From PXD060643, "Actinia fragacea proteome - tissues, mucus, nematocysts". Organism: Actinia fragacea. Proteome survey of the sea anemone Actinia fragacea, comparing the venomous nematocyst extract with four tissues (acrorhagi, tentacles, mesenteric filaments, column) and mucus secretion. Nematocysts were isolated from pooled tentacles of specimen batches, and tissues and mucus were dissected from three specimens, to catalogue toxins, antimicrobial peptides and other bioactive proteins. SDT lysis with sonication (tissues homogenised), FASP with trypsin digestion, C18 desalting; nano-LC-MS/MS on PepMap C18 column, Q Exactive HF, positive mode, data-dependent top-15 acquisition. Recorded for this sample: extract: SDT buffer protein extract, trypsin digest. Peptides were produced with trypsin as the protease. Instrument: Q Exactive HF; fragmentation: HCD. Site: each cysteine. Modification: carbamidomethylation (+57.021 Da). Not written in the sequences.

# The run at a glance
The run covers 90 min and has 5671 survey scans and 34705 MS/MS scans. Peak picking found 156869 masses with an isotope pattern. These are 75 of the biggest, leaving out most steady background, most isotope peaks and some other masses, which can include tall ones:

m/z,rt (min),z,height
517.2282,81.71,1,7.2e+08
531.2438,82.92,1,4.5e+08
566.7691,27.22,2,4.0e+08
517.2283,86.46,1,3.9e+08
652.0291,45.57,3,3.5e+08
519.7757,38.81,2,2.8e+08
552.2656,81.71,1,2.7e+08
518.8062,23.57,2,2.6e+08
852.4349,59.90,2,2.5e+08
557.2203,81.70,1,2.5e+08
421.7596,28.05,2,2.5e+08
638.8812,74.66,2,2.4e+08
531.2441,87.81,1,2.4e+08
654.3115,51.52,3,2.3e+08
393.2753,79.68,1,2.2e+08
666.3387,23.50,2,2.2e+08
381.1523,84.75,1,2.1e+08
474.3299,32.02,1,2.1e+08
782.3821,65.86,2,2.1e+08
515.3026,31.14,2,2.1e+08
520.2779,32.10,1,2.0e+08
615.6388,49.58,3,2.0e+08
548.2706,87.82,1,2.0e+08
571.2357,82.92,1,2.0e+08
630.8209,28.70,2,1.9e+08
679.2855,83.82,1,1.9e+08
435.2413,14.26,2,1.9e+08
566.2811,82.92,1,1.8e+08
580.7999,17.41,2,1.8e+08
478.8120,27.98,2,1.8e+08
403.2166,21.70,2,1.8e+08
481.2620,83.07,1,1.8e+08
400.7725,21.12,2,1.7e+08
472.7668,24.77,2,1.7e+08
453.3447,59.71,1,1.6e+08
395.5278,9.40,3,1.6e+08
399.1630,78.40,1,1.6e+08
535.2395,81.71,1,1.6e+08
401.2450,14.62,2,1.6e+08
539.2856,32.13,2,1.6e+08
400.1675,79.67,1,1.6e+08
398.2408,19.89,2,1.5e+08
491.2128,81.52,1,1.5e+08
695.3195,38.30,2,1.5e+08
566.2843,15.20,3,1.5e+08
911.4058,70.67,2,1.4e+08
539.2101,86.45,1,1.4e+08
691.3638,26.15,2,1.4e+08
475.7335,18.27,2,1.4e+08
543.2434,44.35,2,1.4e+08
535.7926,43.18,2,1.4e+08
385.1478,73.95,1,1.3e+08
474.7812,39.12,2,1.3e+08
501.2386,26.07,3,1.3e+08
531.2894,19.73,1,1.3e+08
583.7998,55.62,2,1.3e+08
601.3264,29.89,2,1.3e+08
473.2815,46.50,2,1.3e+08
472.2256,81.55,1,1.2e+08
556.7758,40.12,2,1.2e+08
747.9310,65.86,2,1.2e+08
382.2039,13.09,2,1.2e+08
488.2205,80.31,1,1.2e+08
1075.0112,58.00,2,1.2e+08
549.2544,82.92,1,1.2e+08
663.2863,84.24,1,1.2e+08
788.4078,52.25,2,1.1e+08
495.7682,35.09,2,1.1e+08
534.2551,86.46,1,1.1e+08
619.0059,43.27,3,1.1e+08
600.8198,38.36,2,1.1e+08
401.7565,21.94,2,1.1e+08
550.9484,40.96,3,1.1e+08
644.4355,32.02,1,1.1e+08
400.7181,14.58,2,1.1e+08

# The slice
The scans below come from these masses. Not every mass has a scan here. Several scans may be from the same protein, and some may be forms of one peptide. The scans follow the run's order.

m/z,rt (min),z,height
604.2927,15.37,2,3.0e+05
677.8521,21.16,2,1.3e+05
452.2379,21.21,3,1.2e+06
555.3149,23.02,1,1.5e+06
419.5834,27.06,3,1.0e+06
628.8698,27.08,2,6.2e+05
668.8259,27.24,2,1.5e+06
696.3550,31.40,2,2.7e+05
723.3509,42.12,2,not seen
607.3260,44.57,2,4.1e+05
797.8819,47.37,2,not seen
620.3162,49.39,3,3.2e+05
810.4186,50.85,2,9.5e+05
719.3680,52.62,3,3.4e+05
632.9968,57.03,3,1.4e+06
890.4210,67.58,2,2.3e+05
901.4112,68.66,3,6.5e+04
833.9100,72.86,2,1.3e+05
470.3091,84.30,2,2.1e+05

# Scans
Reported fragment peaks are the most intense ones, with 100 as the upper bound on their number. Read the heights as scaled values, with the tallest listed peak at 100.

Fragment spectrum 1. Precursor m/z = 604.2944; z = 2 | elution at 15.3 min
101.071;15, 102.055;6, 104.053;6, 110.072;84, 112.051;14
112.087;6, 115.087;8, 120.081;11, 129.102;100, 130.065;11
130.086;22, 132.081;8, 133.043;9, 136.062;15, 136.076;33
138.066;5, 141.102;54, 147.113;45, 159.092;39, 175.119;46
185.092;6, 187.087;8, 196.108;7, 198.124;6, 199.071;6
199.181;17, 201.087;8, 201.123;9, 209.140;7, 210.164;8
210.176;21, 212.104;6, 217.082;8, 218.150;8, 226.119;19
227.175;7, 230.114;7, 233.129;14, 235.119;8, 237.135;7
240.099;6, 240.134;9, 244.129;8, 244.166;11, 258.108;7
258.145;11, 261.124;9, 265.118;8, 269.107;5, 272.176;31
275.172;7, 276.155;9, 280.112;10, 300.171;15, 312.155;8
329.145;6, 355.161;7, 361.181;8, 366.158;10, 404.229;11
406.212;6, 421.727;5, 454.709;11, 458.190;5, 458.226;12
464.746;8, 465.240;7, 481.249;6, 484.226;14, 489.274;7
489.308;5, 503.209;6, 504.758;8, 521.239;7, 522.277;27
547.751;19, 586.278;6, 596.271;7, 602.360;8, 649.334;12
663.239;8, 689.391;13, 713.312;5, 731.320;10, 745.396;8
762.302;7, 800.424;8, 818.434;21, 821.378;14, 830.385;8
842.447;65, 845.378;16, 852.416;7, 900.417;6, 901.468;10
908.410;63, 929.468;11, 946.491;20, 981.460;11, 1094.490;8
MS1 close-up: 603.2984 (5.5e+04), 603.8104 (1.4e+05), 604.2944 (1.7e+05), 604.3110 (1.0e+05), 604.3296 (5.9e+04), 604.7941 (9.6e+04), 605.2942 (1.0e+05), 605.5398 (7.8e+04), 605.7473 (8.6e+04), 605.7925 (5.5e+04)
Fragment ions:
  147.11 y1 +K
  406.21 y3 +CV
  521.24 y4 +D
  649.33 y5 +K
  821.38 y7 +GD
  908.41 y8 +S
  454.71 y8 2+
  1094.49 y9 +W
  547.75 y9 2+
  300.17 b2 +IW
  129.10 y1-H2O
  130.09 y1-NH3
  272.18 a2
  133.04 imm(C(cam))
  159.09 imm(W)
Candidate sequences:
1. IWSGDKDCVK, secure, 99%
Protein: Myotrophin-like (LOC116294760, A0A6P8HS28, Actinia tenebrosa)

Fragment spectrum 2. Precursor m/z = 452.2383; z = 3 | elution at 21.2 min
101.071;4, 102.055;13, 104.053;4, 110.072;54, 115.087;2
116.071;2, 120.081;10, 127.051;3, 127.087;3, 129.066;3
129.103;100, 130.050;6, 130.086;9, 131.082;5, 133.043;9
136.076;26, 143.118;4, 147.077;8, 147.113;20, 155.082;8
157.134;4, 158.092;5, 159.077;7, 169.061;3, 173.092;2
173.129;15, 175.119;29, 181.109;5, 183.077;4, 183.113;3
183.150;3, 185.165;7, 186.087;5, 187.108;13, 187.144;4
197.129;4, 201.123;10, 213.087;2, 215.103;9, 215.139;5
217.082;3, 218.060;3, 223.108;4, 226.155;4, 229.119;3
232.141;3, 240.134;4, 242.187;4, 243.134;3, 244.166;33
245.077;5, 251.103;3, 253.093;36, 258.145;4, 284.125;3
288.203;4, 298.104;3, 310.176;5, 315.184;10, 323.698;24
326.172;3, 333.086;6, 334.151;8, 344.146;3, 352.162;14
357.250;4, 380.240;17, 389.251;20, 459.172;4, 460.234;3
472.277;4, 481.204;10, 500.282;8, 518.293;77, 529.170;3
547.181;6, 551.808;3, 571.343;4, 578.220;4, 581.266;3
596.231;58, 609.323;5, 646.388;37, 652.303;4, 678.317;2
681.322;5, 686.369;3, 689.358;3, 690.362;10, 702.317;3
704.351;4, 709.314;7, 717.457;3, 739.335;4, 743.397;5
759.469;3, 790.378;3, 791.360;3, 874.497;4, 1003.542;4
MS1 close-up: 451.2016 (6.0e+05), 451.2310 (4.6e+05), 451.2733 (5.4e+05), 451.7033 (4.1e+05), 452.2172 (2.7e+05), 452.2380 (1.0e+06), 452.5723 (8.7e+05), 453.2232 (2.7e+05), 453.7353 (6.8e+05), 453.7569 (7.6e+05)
Fragment ions:
  175.12 y1 +R
  288.20 y2 +I
  389.25 y3 +T
  518.29 y4 +E
  646.39 y5 +K
  323.70 y5 2+
  759.47 y6 +I
  380.24 y6 2+
  874.50 y7 +D
  1003.54 y8 +E
  551.81 y9 2+ +V
  609.32 y10 2+ +D
  253.09 b2 +HD
  127.05 b2 2+
  352.16 b3 +V
  481.20 b4 +E
  596.23 b5 +D
  709.31 b6 +I
  158.09 y1-NH3
  500.28 y4-H2O
  315.18 y5-NH3 2+
  334.15 b3-H2O
  578.22 b5-H2O
  681.32 a6
  187.11 int. DV-CO
  187.14 int. TI-CO
  197.13 int. TI-H2O
  201.12 int. VE-CO
  215.10 int. DV
  215.14 int. TI
  217.08 int. ED-CO
  229.12 int. VE
  240.13 int. KE-H2O
  242.19 int. IK
  245.08 int. ED
  258.15 int. KE
  344.15 int. DVE
  459.17 int. DVED
  472.28 int. IKET
  102.06 imm(E)
  110.07 imm(H)
Candidate sequences:
1. HDVEDIKETIR, secure, 99%
Protein: Uncharacterized protein LOC116295093 isoform X1 (LOC116295093, A0A6P8I1B7, Actinia tenebrosa)

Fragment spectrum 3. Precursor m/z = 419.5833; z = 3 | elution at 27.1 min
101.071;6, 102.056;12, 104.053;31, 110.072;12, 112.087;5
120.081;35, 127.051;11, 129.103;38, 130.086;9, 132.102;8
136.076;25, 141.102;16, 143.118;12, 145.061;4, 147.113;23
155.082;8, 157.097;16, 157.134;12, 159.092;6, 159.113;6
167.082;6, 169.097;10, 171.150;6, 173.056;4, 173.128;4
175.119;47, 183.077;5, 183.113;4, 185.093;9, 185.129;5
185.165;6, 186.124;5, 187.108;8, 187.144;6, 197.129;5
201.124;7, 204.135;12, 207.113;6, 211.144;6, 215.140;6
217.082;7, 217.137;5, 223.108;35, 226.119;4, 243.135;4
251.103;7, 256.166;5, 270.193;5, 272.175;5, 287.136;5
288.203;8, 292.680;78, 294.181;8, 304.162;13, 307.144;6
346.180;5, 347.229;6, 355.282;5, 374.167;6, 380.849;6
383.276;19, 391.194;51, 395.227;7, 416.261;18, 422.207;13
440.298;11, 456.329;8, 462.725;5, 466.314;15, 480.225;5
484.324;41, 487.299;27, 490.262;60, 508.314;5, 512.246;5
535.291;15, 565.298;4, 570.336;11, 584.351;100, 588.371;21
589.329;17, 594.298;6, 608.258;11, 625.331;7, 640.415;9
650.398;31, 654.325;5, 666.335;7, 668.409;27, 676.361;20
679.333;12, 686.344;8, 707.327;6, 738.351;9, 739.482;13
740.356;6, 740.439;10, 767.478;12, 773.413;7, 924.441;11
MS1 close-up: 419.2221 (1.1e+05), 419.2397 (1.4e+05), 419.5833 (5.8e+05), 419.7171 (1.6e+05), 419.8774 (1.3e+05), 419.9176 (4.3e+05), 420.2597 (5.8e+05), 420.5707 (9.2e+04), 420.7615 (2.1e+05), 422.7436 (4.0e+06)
Fragment ions:
  175.12 y1 +R
  304.16 y2 +E
  391.19 y3 +S
  490.26 y4 +V
  589.33 y5 +V
  676.36 y6 +S
  773.41 y7 +P
  270.19 b2 +RL
  383.28 b3 +I
  484.32 b4 +T
  668.41 b6 +PS
  767.48 b7 +V
  287.14 y2-NH3
  374.17 y3-NH3
  466.31 b4-H2O
  650.40 b6-H2O
  355.28 a3
  456.33 a4
  640.42 a6
  739.48 a7
  102.06 imm(E)
  112.09 imm(R-NH3)
Candidate sequences:
1. RLITPSVVSER, secure, 99%
Protein: 40S ribosomal protein S25 (LOC116303144, A0A6P8INN0, Actinia tenebrosa)

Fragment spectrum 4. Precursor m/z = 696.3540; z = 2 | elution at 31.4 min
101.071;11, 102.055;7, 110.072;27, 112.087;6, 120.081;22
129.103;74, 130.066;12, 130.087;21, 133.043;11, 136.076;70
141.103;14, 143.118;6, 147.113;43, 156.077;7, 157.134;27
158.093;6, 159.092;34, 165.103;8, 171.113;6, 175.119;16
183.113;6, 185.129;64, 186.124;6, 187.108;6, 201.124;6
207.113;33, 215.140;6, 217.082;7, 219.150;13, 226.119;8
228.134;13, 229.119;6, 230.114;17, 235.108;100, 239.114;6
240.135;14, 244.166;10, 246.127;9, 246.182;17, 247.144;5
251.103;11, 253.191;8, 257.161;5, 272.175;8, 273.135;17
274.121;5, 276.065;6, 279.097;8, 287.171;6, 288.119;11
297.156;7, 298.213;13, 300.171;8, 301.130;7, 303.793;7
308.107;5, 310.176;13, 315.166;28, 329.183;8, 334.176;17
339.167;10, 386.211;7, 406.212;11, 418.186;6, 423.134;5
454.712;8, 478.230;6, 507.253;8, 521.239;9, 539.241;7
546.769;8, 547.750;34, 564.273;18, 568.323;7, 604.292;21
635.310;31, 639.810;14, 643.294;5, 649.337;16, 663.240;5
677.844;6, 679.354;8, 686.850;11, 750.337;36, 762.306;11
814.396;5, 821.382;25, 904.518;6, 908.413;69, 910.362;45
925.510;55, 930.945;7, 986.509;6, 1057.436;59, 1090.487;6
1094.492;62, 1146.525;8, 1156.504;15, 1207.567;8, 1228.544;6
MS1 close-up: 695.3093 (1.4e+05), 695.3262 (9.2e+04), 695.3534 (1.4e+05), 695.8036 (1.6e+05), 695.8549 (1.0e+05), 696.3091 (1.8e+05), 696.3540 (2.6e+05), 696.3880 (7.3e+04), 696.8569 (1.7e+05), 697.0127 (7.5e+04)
Against scan 1, this peptide measures about 184.12 Da heavier. Recurring here: scan 1's y3, y4, y5, y7, y8, y8 2+, y9 and y9 2+.
Fragment ions:
  147.11 y1 +K
  246.18 y2 +V
  406.21 y3 +C
  521.24 y4 +D
  649.34 y5 +K
  821.38 y7 +GD
  908.41 y8 +S
  454.71 y8 2+
  1094.49 y9 +W
  547.75 y9 2+
  1207.57 y10 +I
  604.29 y10 2+
  639.81 y11 2+ +A
  185.13 b2 +IA
  298.21 b3 +I
  1146.53 b10
  129.10 y1-H2O
  130.09 y1-NH3
  539.24 y9-NH3 2+
  157.13 a2
  133.04 imm(C(cam))
  159.09 imm(W)
Candidate sequences:
1. IAIWSGDKDCVK, secure, 99%
Protein: Myotrophin-like (LOC116294760, A0A6P8HS28, Actinia tenebrosa)

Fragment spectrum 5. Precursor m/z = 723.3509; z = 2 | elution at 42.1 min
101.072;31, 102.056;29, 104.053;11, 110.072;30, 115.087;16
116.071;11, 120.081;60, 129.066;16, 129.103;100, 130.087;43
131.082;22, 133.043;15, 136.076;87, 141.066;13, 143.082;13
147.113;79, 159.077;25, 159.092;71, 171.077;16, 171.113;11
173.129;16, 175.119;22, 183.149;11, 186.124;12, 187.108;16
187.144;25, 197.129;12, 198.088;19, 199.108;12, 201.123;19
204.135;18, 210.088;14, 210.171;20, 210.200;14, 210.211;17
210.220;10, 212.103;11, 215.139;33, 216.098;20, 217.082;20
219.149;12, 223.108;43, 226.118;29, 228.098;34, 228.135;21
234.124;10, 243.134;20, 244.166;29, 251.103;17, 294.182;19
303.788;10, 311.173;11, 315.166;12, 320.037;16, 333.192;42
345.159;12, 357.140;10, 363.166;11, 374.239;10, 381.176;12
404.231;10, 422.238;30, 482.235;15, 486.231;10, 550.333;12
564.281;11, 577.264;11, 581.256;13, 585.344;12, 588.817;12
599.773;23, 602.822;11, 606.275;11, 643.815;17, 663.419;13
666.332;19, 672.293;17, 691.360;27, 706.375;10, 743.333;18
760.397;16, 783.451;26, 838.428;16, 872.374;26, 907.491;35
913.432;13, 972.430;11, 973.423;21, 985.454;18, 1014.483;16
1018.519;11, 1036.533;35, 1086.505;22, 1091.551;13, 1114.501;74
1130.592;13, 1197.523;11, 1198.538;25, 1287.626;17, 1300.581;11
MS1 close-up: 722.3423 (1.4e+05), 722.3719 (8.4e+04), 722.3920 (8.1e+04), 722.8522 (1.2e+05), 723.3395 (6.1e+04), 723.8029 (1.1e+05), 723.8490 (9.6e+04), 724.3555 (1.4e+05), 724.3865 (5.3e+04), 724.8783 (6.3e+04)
Fragment ions:
  147.11 y1 +K
  294.18 y2 +F
  422.24 y4 +GA
  550.33 y5 +K
  663.42 y6 +L
  907.49 y8 +DE
  1036.53 y9 +E
  643.82 y11 2+ +SY
  159.08 b2 +GT
  129.10 y1-H2O
  130.09 y1-NH3
  404.23 y4-H2O
  1018.52 y9-H2O
  141.07 b2-H2O
  228.10 b3-H2O
  131.08 a2
  102.06 imm(E)
  120.08 imm(F)
  136.08 imm(Y)
Candidate sequences:
1. GTSYEDELKGAFK isolated at M+1, secure, 99%
Protein: Calmodulin-like (LOC116305663, A0A6P8IVY9, Actinia tenebrosa)

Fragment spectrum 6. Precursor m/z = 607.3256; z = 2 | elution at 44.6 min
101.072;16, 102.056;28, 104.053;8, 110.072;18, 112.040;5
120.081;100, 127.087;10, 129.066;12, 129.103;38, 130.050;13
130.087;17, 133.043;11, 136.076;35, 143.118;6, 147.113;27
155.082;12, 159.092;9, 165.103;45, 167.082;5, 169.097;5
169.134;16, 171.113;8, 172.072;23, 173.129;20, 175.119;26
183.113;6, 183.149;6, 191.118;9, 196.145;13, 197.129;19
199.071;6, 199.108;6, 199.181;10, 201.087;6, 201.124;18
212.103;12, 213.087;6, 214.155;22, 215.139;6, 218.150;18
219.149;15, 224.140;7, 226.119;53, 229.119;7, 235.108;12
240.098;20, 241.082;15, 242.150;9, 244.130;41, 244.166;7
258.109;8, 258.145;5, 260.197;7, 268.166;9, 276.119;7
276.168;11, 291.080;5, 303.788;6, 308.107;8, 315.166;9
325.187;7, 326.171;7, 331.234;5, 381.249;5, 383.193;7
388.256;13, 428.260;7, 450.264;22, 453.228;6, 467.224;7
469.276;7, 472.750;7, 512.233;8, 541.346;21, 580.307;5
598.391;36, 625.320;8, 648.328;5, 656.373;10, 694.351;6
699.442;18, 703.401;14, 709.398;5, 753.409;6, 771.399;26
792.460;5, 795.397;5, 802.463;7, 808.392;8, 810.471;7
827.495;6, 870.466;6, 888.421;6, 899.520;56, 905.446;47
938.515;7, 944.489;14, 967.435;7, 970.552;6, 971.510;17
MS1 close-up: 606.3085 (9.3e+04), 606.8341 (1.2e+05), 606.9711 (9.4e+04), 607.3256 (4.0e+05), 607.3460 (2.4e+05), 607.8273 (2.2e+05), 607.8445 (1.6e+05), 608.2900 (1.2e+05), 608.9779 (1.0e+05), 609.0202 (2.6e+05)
Fragment ions:
  147.11 y1 +K
  218.15 y2 +A
  331.23 y3 +L
  388.26 y4 +G
  598.39 y6 +PL
  699.44 y7 +T
  827.50 y8 +Q
  130.05 b1 +(ac)-S
  129.10 y1-H2O
  130.09 y1-NH3
  201.12 y2-NH3
  810.47 y8-NH3
  469.28 y9-H2O 2+
  241.08 b2-H2O
  808.39 b7-H2O
  102.06 a1
  101.07 imm(Q)
Candidate sequences:
1. (ac)-SEQQTPLGLAK, probable, 95%
Protein: Mitochondrial import receptor subunit TOM70-like (LOC116292097, A0A6P8HRE5, Actinia tenebrosa)

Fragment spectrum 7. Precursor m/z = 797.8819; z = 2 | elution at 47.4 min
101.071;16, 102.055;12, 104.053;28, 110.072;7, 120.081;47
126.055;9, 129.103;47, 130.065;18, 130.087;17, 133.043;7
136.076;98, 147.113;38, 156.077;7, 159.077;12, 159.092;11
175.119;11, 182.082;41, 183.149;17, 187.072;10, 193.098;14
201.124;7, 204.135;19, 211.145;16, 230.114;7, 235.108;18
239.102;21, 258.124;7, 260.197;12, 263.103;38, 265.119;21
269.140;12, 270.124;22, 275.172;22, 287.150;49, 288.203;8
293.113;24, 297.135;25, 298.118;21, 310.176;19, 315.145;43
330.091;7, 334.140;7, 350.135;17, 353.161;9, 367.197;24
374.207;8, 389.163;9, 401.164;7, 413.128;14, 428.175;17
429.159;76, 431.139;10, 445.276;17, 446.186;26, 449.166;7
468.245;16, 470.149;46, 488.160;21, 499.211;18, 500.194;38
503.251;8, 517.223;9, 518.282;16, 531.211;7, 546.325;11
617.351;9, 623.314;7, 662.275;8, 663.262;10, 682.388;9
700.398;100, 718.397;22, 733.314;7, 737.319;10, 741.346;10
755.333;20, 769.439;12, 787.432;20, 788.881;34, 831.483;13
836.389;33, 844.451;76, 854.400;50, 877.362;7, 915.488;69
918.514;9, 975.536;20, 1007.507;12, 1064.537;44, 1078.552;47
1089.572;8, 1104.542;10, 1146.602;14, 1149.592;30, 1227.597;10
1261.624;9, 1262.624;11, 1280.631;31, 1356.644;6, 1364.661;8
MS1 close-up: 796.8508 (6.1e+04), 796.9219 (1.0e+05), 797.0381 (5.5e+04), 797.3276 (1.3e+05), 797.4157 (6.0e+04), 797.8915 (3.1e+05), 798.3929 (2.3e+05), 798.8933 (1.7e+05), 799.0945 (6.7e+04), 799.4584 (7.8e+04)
Fragment ions:
  147.11 y1 +K
  260.20 y2 +L
  518.28 y4 +EE
  617.35 y5 +V
  718.40 y6 +T
  831.48 y7 +I
  918.51 y8 +S
  975.54 y9 +G
  1089.57 y10 +N
  1146.60 y11 +G
  1261.62 y12 +D
  263.10 b2 +FD
  334.14 b3 +A
  449.17 b4 +D
  877.36 b9
  129.10 y1-H2O
  130.09 y1-NH3
  235.11 a2
  788.88 precursor-H2O 2+
  102.06 imm(E)
  120.08 imm(F)
  1262.62 y12 13C
Candidate sequences:
1. FDADGNGSITVEELK, secure, 99%
Protein: Calmodulin-like (LOC116305663, A0A6P8IVY9, Actinia tenebrosa)

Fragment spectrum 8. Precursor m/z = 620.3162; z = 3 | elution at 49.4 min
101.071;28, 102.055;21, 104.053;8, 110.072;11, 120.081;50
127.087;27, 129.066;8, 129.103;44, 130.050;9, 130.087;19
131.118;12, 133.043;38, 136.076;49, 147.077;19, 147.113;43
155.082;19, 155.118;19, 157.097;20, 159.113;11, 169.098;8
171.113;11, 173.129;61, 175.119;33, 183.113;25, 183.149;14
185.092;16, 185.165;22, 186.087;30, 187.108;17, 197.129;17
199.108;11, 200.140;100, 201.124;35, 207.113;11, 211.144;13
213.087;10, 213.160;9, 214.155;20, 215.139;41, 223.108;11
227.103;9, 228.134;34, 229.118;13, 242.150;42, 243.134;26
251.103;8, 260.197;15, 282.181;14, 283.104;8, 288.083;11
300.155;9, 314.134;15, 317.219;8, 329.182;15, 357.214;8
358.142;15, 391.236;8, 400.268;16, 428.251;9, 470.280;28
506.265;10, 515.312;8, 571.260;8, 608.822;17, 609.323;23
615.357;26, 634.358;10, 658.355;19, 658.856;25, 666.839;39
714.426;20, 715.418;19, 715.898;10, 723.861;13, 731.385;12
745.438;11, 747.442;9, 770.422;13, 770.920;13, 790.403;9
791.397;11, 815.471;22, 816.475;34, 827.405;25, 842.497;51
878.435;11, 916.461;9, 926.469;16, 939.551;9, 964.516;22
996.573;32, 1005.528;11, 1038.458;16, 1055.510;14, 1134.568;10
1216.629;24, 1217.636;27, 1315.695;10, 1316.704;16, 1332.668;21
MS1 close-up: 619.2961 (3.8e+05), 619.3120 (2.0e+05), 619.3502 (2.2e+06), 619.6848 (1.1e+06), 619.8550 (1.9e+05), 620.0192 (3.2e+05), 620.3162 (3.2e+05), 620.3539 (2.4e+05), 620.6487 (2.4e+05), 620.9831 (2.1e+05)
Fragment ions:
  147.11 y1 +K
  260.20 y2 +I
  391.24 y3 +M
  506.27 y4 +D
  634.36 y5 +K
  747.44 y6 +I
  1005.53 y8 +EE
  1134.57 y9 +E
  1332.67 y11 +PT
  666.84 y11 2+
  723.86 y12 2+ +N
  228.13 b2 +NL
  129.10 y1-H2O
  130.09 y1-NH3
  200.14 a2
  101.07 imm(Q)
  102.06 imm(E)
  104.05 imm(M)
Candidate sequences:
1. NLGQNPTEEEIKDMIK, secure, 99%
Protein: Calmodulin-like (LOC116305663, A0A6P8IVY9, Actinia tenebrosa)
Probable co-eluting peptide: VSIQIVGDDLTVTNPKR (3+, m/z 619.02): y1 175.12, b2 187.11, y3 400.27, b4 428.25, y5 615.36, y6 714.43, y7 815.47

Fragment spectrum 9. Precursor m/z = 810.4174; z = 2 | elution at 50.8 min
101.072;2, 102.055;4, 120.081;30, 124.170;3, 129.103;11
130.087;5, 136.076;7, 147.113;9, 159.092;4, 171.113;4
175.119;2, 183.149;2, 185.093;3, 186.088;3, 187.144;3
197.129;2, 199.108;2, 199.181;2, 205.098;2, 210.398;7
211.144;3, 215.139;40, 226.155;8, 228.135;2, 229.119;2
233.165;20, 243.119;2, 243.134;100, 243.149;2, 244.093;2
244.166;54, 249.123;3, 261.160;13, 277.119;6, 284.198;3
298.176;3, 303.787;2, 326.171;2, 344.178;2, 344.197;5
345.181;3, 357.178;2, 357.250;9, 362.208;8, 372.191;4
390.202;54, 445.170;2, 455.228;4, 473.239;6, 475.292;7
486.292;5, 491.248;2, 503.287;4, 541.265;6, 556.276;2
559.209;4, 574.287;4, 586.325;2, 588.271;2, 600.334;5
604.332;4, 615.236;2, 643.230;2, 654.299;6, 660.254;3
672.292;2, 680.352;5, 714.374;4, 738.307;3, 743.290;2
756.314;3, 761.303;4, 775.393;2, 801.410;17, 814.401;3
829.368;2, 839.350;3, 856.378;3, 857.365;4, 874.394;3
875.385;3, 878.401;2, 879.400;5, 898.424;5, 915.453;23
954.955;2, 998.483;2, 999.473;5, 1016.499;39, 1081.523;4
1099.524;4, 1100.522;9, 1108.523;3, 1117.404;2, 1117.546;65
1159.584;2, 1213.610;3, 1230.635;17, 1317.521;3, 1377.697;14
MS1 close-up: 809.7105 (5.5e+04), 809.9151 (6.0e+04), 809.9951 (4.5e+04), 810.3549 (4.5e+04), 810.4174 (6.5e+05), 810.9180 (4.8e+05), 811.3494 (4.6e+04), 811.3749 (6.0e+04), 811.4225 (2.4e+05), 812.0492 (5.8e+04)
Fragment ions:
  147.11 y1 +K
  244.17 y2 +P
  357.25 y3 +L
  486.29 y4 +E
  600.33 y5 +N
  714.37 y6 +N
  801.41 y7 +S
  915.45 y8 +N
  1016.50 y9 +T
  1117.55 y10 +T
  1230.64 y11 +L
  1377.70 y12 +F
  243.13 b2 +LE
  390.20 b3 +F
  503.29 b4 +L
  604.33 b5 +T
  129.10 y1-H2O
  130.09 y1-NH3
  226.16 y2-H2O
  898.42 y8-NH3
  998.48 y9-H2O
  999.47 y9-NH3
  1100.52 y10-NH3
  1213.61 y11-NH3
  680.35 y12-H2O 2+
  372.19 b3-H2O
  586.33 b5-H2O
  215.14 a2
  362.21 a3
  475.29 a4
  183.15 int. LP-CO
  211.14 int. LP
  233.17 int. FL-CO
  244.09 int. NE
  249.12 int. EF-CO
  261.16 int. FL
  277.12 int. EF
  357.18 int. NEL
  445.17 int. SNNE
  491.25 int. EFLT
  102.06 imm(E)
  120.08 imm(F)
Candidate sequences:
1. LEFLTTNSNNELPK, secure, 99%
Protein: Uncharacterized protein CG3556-like (LOC116294067, A0A6P8HQS4, Actinia tenebrosa)

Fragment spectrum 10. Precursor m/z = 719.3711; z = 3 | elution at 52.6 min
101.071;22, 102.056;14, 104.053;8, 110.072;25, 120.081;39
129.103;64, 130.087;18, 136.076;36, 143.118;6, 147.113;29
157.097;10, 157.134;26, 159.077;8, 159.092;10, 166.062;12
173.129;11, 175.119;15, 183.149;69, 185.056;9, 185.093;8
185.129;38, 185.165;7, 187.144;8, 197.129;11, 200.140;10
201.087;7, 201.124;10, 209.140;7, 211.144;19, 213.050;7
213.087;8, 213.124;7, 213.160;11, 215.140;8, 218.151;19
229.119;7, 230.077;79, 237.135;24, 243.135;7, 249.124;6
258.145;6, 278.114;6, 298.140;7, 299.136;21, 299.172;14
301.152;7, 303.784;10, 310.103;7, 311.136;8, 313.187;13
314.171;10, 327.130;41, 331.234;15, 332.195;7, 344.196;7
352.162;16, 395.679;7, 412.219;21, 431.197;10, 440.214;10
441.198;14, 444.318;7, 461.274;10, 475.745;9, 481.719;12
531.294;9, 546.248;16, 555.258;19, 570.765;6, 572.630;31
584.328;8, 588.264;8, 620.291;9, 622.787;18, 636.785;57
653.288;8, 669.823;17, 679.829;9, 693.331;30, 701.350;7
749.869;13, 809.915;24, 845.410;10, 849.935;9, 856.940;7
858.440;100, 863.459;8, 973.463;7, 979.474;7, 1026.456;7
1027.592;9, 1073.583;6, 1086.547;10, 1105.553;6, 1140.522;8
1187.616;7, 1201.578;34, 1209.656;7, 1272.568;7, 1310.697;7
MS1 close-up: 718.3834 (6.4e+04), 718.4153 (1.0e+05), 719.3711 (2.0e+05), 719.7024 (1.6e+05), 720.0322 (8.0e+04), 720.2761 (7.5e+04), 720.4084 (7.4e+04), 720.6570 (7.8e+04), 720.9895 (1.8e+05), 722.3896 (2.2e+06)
Fragment ions:
  147.11 y1 +K
  218.15 y2 +A
  331.23 y3 +L
  444.32 y4 +I
  809.92 y14 2+
  858.44 y15 2+ +P
  230.08 b2 +DN
  327.13 b3 +P
  440.21 b4 +I
  129.10 y1-H2O
  130.09 y1-NH3
  200.14 y2-H2O
  201.12 y2-NH3
  849.94 y15-NH3 2+
  213.05 b2-NH3
  310.10 b3-NH3
  299.14 a3
  412.22 a4
  461.27 int. YILA
  653.29 int. PPSQNE
  101.07 imm(Q)
  102.06 imm(E)
  110.07 imm(H)
  120.08 imm(F)
  136.08 imm(Y)
Candidate sequences:
1. DNPIPPSQNEHATFYILAK isolated at M+1, probable, 90%
Protein: Endothelin-converting enzyme 1-like (LOC116307705, A0A6P8JAL9, Actinia tenebrosa)

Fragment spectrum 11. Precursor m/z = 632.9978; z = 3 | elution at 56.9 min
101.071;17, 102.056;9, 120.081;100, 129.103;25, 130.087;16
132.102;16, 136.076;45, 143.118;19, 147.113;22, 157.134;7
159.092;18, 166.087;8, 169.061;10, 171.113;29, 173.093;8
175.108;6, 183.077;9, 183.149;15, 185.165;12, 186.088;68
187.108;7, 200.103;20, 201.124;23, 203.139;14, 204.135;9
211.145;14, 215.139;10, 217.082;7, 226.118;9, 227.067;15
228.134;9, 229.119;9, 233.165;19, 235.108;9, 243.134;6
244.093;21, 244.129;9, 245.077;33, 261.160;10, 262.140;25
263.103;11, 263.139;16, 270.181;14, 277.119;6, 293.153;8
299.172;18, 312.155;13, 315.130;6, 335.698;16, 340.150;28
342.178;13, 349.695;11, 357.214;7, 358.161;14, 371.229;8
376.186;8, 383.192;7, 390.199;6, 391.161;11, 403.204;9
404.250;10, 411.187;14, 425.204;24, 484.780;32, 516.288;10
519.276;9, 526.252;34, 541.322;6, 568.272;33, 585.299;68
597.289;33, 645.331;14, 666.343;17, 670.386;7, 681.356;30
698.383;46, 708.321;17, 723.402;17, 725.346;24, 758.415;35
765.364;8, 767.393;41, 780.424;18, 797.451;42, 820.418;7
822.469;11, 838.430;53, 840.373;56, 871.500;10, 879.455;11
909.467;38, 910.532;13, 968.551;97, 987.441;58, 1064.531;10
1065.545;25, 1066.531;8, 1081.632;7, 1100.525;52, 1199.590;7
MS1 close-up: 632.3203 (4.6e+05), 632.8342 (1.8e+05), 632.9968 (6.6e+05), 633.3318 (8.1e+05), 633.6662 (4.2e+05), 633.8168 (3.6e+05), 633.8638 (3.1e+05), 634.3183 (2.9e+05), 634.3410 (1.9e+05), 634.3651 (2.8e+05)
Fragment ions:
  147.11 y1 +K
  262.14 y2 +D
  425.20 y3 +Y
  526.25 y4 +T
  597.29 y5 +A
  725.35 y6 +Q
  840.37 y7 +D
  987.44 y8 +F
  1100.53 y9 +L
  1199.59 y10 +V
  244.13 b2 +DK
  357.21 b3 +L
  585.30 b5 +NN
  293.15 b5 2+
  698.38 b6 +L
  349.70 b6 2+
  797.45 b7 +V
  910.53 b8 +L
  129.10 y1-H2O
  130.09 y1-NH3
  708.32 y6-NH3
  226.12 b2-H2O
  568.27 b5-NH3
  681.36 b6-NH3
  780.42 b7-NH3
  670.39 a6
  315.13 int. DQA
  342.18 int. LNN
  376.19 int. LFD
  391.16 int. FDQ
  101.07 imm(Q)
  120.08 imm(F)
  136.08 imm(Y)
Candidate sequences:
1. DKLNNLVLFDQATYDK, secure, 99%
Protein: 40S ribosomal protein S25 (LOC116303144, A0A6P8INN0, Actinia tenebrosa)
Probable co-eluting peptide: EDLAATFDSLGK (2+, m/z 633.82): y2 204.14, b2 245.08, b3 358.16, y4 404.25, y5 519.28, y6 666.34, y7 767.39, y8 838.43, y9 909.47

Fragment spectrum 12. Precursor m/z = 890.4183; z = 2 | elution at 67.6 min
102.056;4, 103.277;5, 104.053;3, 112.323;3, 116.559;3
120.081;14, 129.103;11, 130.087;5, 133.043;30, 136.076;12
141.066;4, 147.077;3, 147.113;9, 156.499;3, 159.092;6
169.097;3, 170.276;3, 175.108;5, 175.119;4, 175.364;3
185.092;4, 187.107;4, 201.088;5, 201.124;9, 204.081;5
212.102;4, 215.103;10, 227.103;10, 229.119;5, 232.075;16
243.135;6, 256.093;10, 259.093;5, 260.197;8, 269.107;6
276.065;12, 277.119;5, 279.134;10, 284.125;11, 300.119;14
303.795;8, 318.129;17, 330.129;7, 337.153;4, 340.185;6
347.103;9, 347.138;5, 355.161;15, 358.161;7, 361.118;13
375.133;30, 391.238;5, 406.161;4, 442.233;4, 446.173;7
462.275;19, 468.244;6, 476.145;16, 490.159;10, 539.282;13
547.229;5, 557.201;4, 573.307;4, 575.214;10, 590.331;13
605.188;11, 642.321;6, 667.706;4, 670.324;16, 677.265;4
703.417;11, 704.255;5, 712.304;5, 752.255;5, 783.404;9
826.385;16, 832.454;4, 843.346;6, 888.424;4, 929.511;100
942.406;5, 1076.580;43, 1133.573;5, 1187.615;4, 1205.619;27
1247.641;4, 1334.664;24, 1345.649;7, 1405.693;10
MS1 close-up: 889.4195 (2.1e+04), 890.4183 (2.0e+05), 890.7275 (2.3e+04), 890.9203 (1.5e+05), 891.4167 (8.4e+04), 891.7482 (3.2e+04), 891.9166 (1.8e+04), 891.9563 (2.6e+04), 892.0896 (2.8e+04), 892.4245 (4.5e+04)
Fragment ions:
  147.11 y1 +K
  260.20 y2 +I
  391.24 y3 +M
  462.28 y4 +A
  590.33 y5 +Q
  703.42 y6 +I
  832.45 y7 +E
  929.51 y8 +P
  1076.58 y9 +F
  1205.62 y10 +E
  1334.66 y11 +E
  1405.69 y12 +A
  215.10 b2 +VD
  375.13 b3 +C
  446.17 b4 +A
  575.21 b5 +E
  704.26 b6 +E
  129.10 y1-H2O
  130.09 y1-NH3
  573.31 y5-NH3
  1187.62 y10-H2O
  557.20 b5-H2O
  187.11 a2
  347.14 a3
  201.09 int. AE
  204.08 int. CA-CO
  227.10 int. PE
  232.08 int. CA
  243.14 int. EI
  259.09 int. EE
  276.07 int. DC
  277.12 int. EF
  330.13 int. AEE
  340.19 int. PEI
  347.10 int. DCA
  361.12 int. CAE
  406.16 int. EEF
  468.24 int. PEIQ
  476.15 int. DCAE
  490.16 int. CAEE
  539.28 int. PEIQA
  670.32 int. PEIQAM
  102.06 imm(E)
  104.05 imm(M)
  120.08 imm(F)
  133.04 imm(C(cam))
Candidate sequences:
1. VDCAEEFPEIQAMIK, secure, 99%
Protein: Myotrophin-like (LOC116294760, A0A6P8HS28, Actinia tenebrosa)

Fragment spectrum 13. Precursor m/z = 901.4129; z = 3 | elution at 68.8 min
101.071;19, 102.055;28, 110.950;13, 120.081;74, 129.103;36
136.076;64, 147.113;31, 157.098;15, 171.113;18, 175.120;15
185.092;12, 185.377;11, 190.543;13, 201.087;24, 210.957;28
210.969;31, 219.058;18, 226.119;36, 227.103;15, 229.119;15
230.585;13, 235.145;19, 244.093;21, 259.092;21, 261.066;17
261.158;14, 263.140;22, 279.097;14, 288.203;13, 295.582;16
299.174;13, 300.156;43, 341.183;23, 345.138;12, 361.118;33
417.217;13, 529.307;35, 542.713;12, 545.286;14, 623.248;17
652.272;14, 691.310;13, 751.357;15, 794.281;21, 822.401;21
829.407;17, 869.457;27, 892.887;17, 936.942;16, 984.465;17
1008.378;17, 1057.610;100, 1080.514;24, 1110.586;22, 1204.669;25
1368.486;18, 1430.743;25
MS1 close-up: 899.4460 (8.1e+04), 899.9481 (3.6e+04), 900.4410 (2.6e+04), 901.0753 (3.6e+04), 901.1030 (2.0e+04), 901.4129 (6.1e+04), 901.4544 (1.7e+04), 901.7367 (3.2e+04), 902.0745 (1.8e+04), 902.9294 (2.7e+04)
Fragment ions:
  147.11 y1 +K
  1057.61 y9
  529.31 y9 2+
  1204.67 y10 +F
  185.09 b2 +SP
  794.28 b7
  1008.38 b9 +VD
  1368.49 b12 +CAE
  129.10 y1-H2O
  157.10 a2
  361.12 int. CAE
  101.07 imm(Q)
  102.06 imm(E)
  120.08 imm(F)
  136.08 imm(Y)
Candidate sequences:
1. SPDDESYVDCAEEFPEIQAMIKK isolated at M+1, probable, 90%
Protein: Myotrophin-like (LOC116294760, A0A6P8HS28, Actinia tenebrosa)

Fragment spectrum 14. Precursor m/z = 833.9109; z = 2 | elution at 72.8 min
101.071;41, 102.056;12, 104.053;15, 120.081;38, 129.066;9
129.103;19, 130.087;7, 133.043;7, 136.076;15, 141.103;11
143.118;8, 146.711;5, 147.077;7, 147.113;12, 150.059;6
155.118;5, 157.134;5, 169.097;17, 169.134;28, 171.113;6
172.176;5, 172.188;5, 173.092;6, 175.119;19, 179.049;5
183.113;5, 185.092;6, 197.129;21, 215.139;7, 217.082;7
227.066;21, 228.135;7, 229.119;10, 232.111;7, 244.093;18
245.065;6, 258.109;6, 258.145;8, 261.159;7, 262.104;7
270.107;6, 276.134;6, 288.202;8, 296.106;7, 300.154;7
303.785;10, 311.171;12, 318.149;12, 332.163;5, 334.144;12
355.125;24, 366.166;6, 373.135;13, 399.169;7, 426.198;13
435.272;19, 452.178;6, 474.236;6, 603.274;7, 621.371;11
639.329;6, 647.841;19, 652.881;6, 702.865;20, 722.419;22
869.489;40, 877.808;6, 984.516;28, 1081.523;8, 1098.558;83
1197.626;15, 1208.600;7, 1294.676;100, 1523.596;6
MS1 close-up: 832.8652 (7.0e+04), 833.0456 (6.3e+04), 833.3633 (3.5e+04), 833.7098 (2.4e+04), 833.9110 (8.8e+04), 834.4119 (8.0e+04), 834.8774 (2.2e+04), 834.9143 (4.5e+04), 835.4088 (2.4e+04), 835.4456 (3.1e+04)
Fragment ions:
  175.12 y1 +R
  288.20 y2 +L
  435.27 y3 +F
  621.37 y5 +SV
  722.42 y6 +T
  869.49 y7 +F
  984.52 y8 +D
  1098.56 y9 +N
  1197.63 y10 +V
  1294.68 y11 +P
  647.84 y11 2+
  373.14 b3 +EDQ
  1081.52 y9-NH3
  639.33 y11-NH3 2+
  702.87 y12-H2O 2+
  227.07 b2-H2O
  355.13 b3-H2O
  452.18 b4-H2O
  102.06 a1
  217.08 a2
  169.13 int. PV-CO
  197.13 int. PV
  244.09 int. DQ
  261.16 int. FL
  311.17 int. PVN
  426.20 int. PVND
  101.07 imm(Q)
  120.08 imm(F)
Candidate sequences:
1. EDQPVNDFTSVFLR, secure, 99%
Protein: Probable S-adenosylmethionine-dependent methyltransferase At5g37990 (LOC116308440, A0A6P8JE39, Actinia tenebrosa)

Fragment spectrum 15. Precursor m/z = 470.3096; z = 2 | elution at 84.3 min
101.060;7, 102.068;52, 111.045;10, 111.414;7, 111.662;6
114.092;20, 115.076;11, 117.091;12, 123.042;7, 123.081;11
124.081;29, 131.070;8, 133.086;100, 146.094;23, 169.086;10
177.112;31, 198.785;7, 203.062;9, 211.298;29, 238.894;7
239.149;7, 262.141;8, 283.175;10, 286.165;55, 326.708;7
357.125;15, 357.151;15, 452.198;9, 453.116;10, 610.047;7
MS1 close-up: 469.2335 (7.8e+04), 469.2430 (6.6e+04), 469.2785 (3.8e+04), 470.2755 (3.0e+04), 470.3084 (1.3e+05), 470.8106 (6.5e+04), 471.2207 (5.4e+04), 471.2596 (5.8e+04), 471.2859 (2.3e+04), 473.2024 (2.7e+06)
Fragment ions: none
Candidate sequences: unassigned

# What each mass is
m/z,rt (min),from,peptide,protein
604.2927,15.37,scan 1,IWSGDKDCVK,Myotrophin-like (A0A6P8HS28)
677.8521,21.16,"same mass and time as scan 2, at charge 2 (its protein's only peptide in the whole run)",HDVEDIKETIR,Uncharacterized protein LOC116295093 isoform X1 (A0A6P8I1B7) (rests on one peptide)
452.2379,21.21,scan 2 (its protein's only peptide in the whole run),HDVEDIKETIR,Uncharacterized protein LOC116295093 isoform X1 (A0A6P8I1B7) (rests on one peptide)
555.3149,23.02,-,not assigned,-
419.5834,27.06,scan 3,RLITPSVVSER,40S ribosomal protein S25 (A0A6P8INN0)
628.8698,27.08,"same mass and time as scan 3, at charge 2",RLITPSVVSER,40S ribosomal protein S25 (A0A6P8INN0)
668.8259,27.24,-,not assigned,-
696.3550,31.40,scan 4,IAIWSGDKDCVK,Myotrophin-like (A0A6P8HS28)
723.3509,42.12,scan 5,GTSYEDELKGAFK isolated at M+1,Calmodulin-like (A0A6P8IVY9)
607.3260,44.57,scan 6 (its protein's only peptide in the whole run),(ac)-SEQQTPLGLAK,Mitochondrial import receptor subunit TOM70-like (A0A6P8HRE5) (rests on one peptide)
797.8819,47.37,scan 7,FDADGNGSITVEELK,Calmodulin-like (A0A6P8IVY9)
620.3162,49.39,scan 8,NLGQNPTEEEIKDMIK,Calmodulin-like (A0A6P8IVY9)
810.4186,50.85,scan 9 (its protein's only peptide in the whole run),LEFLTTNSNNELPK,Uncharacterized protein CG3556-like (A0A6P8HQS4) (rests on one peptide)
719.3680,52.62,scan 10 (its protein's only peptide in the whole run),DNPIPPSQNEHATFYILAK isolated at M+1,Endothelin-converting enzyme 1-like (A0A6P8JAL9) (rests on one peptide)
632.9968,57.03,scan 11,DKLNNLVLFDQATYDK,40S ribosomal protein S25 (A0A6P8INN0)
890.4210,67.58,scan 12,VDCAEEFPEIQAMIK,Myotrophin-like (A0A6P8HS28)
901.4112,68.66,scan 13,SPDDESYVDCAEEFPEIQAMIKK isolated at M+1,Myotrophin-like (A0A6P8HS28)
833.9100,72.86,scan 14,EDQPVNDFTSVFLR,Probable S-adenosylmethionine-dependent methyltransferase At5g37990 (A0A6P8JE39)
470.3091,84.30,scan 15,not assigned,-

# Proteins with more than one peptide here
- Scans 1, 4, 12 and 13: 4 peptides of Myotrophin-like (LOC116294760, A0A6P8HS28, Actinia tenebrosa). These scans cover residues 83-94 and 107-129 of its 134 residues.
- Scans 3 and 11: 2 peptides of 40S ribosomal protein S25 (LOC116303144, A0A6P8INN0, Actinia tenebrosa). These scans cover residues 40-55 and 64-74 of its 118 residues.
- Scans 5, 7 and 8: 3 peptides of Calmodulin-like (LOC116305663, A0A6P8IVY9, Actinia tenebrosa). These scans cover residues 39-54, 79-91 and 93-107 of its 154 residues.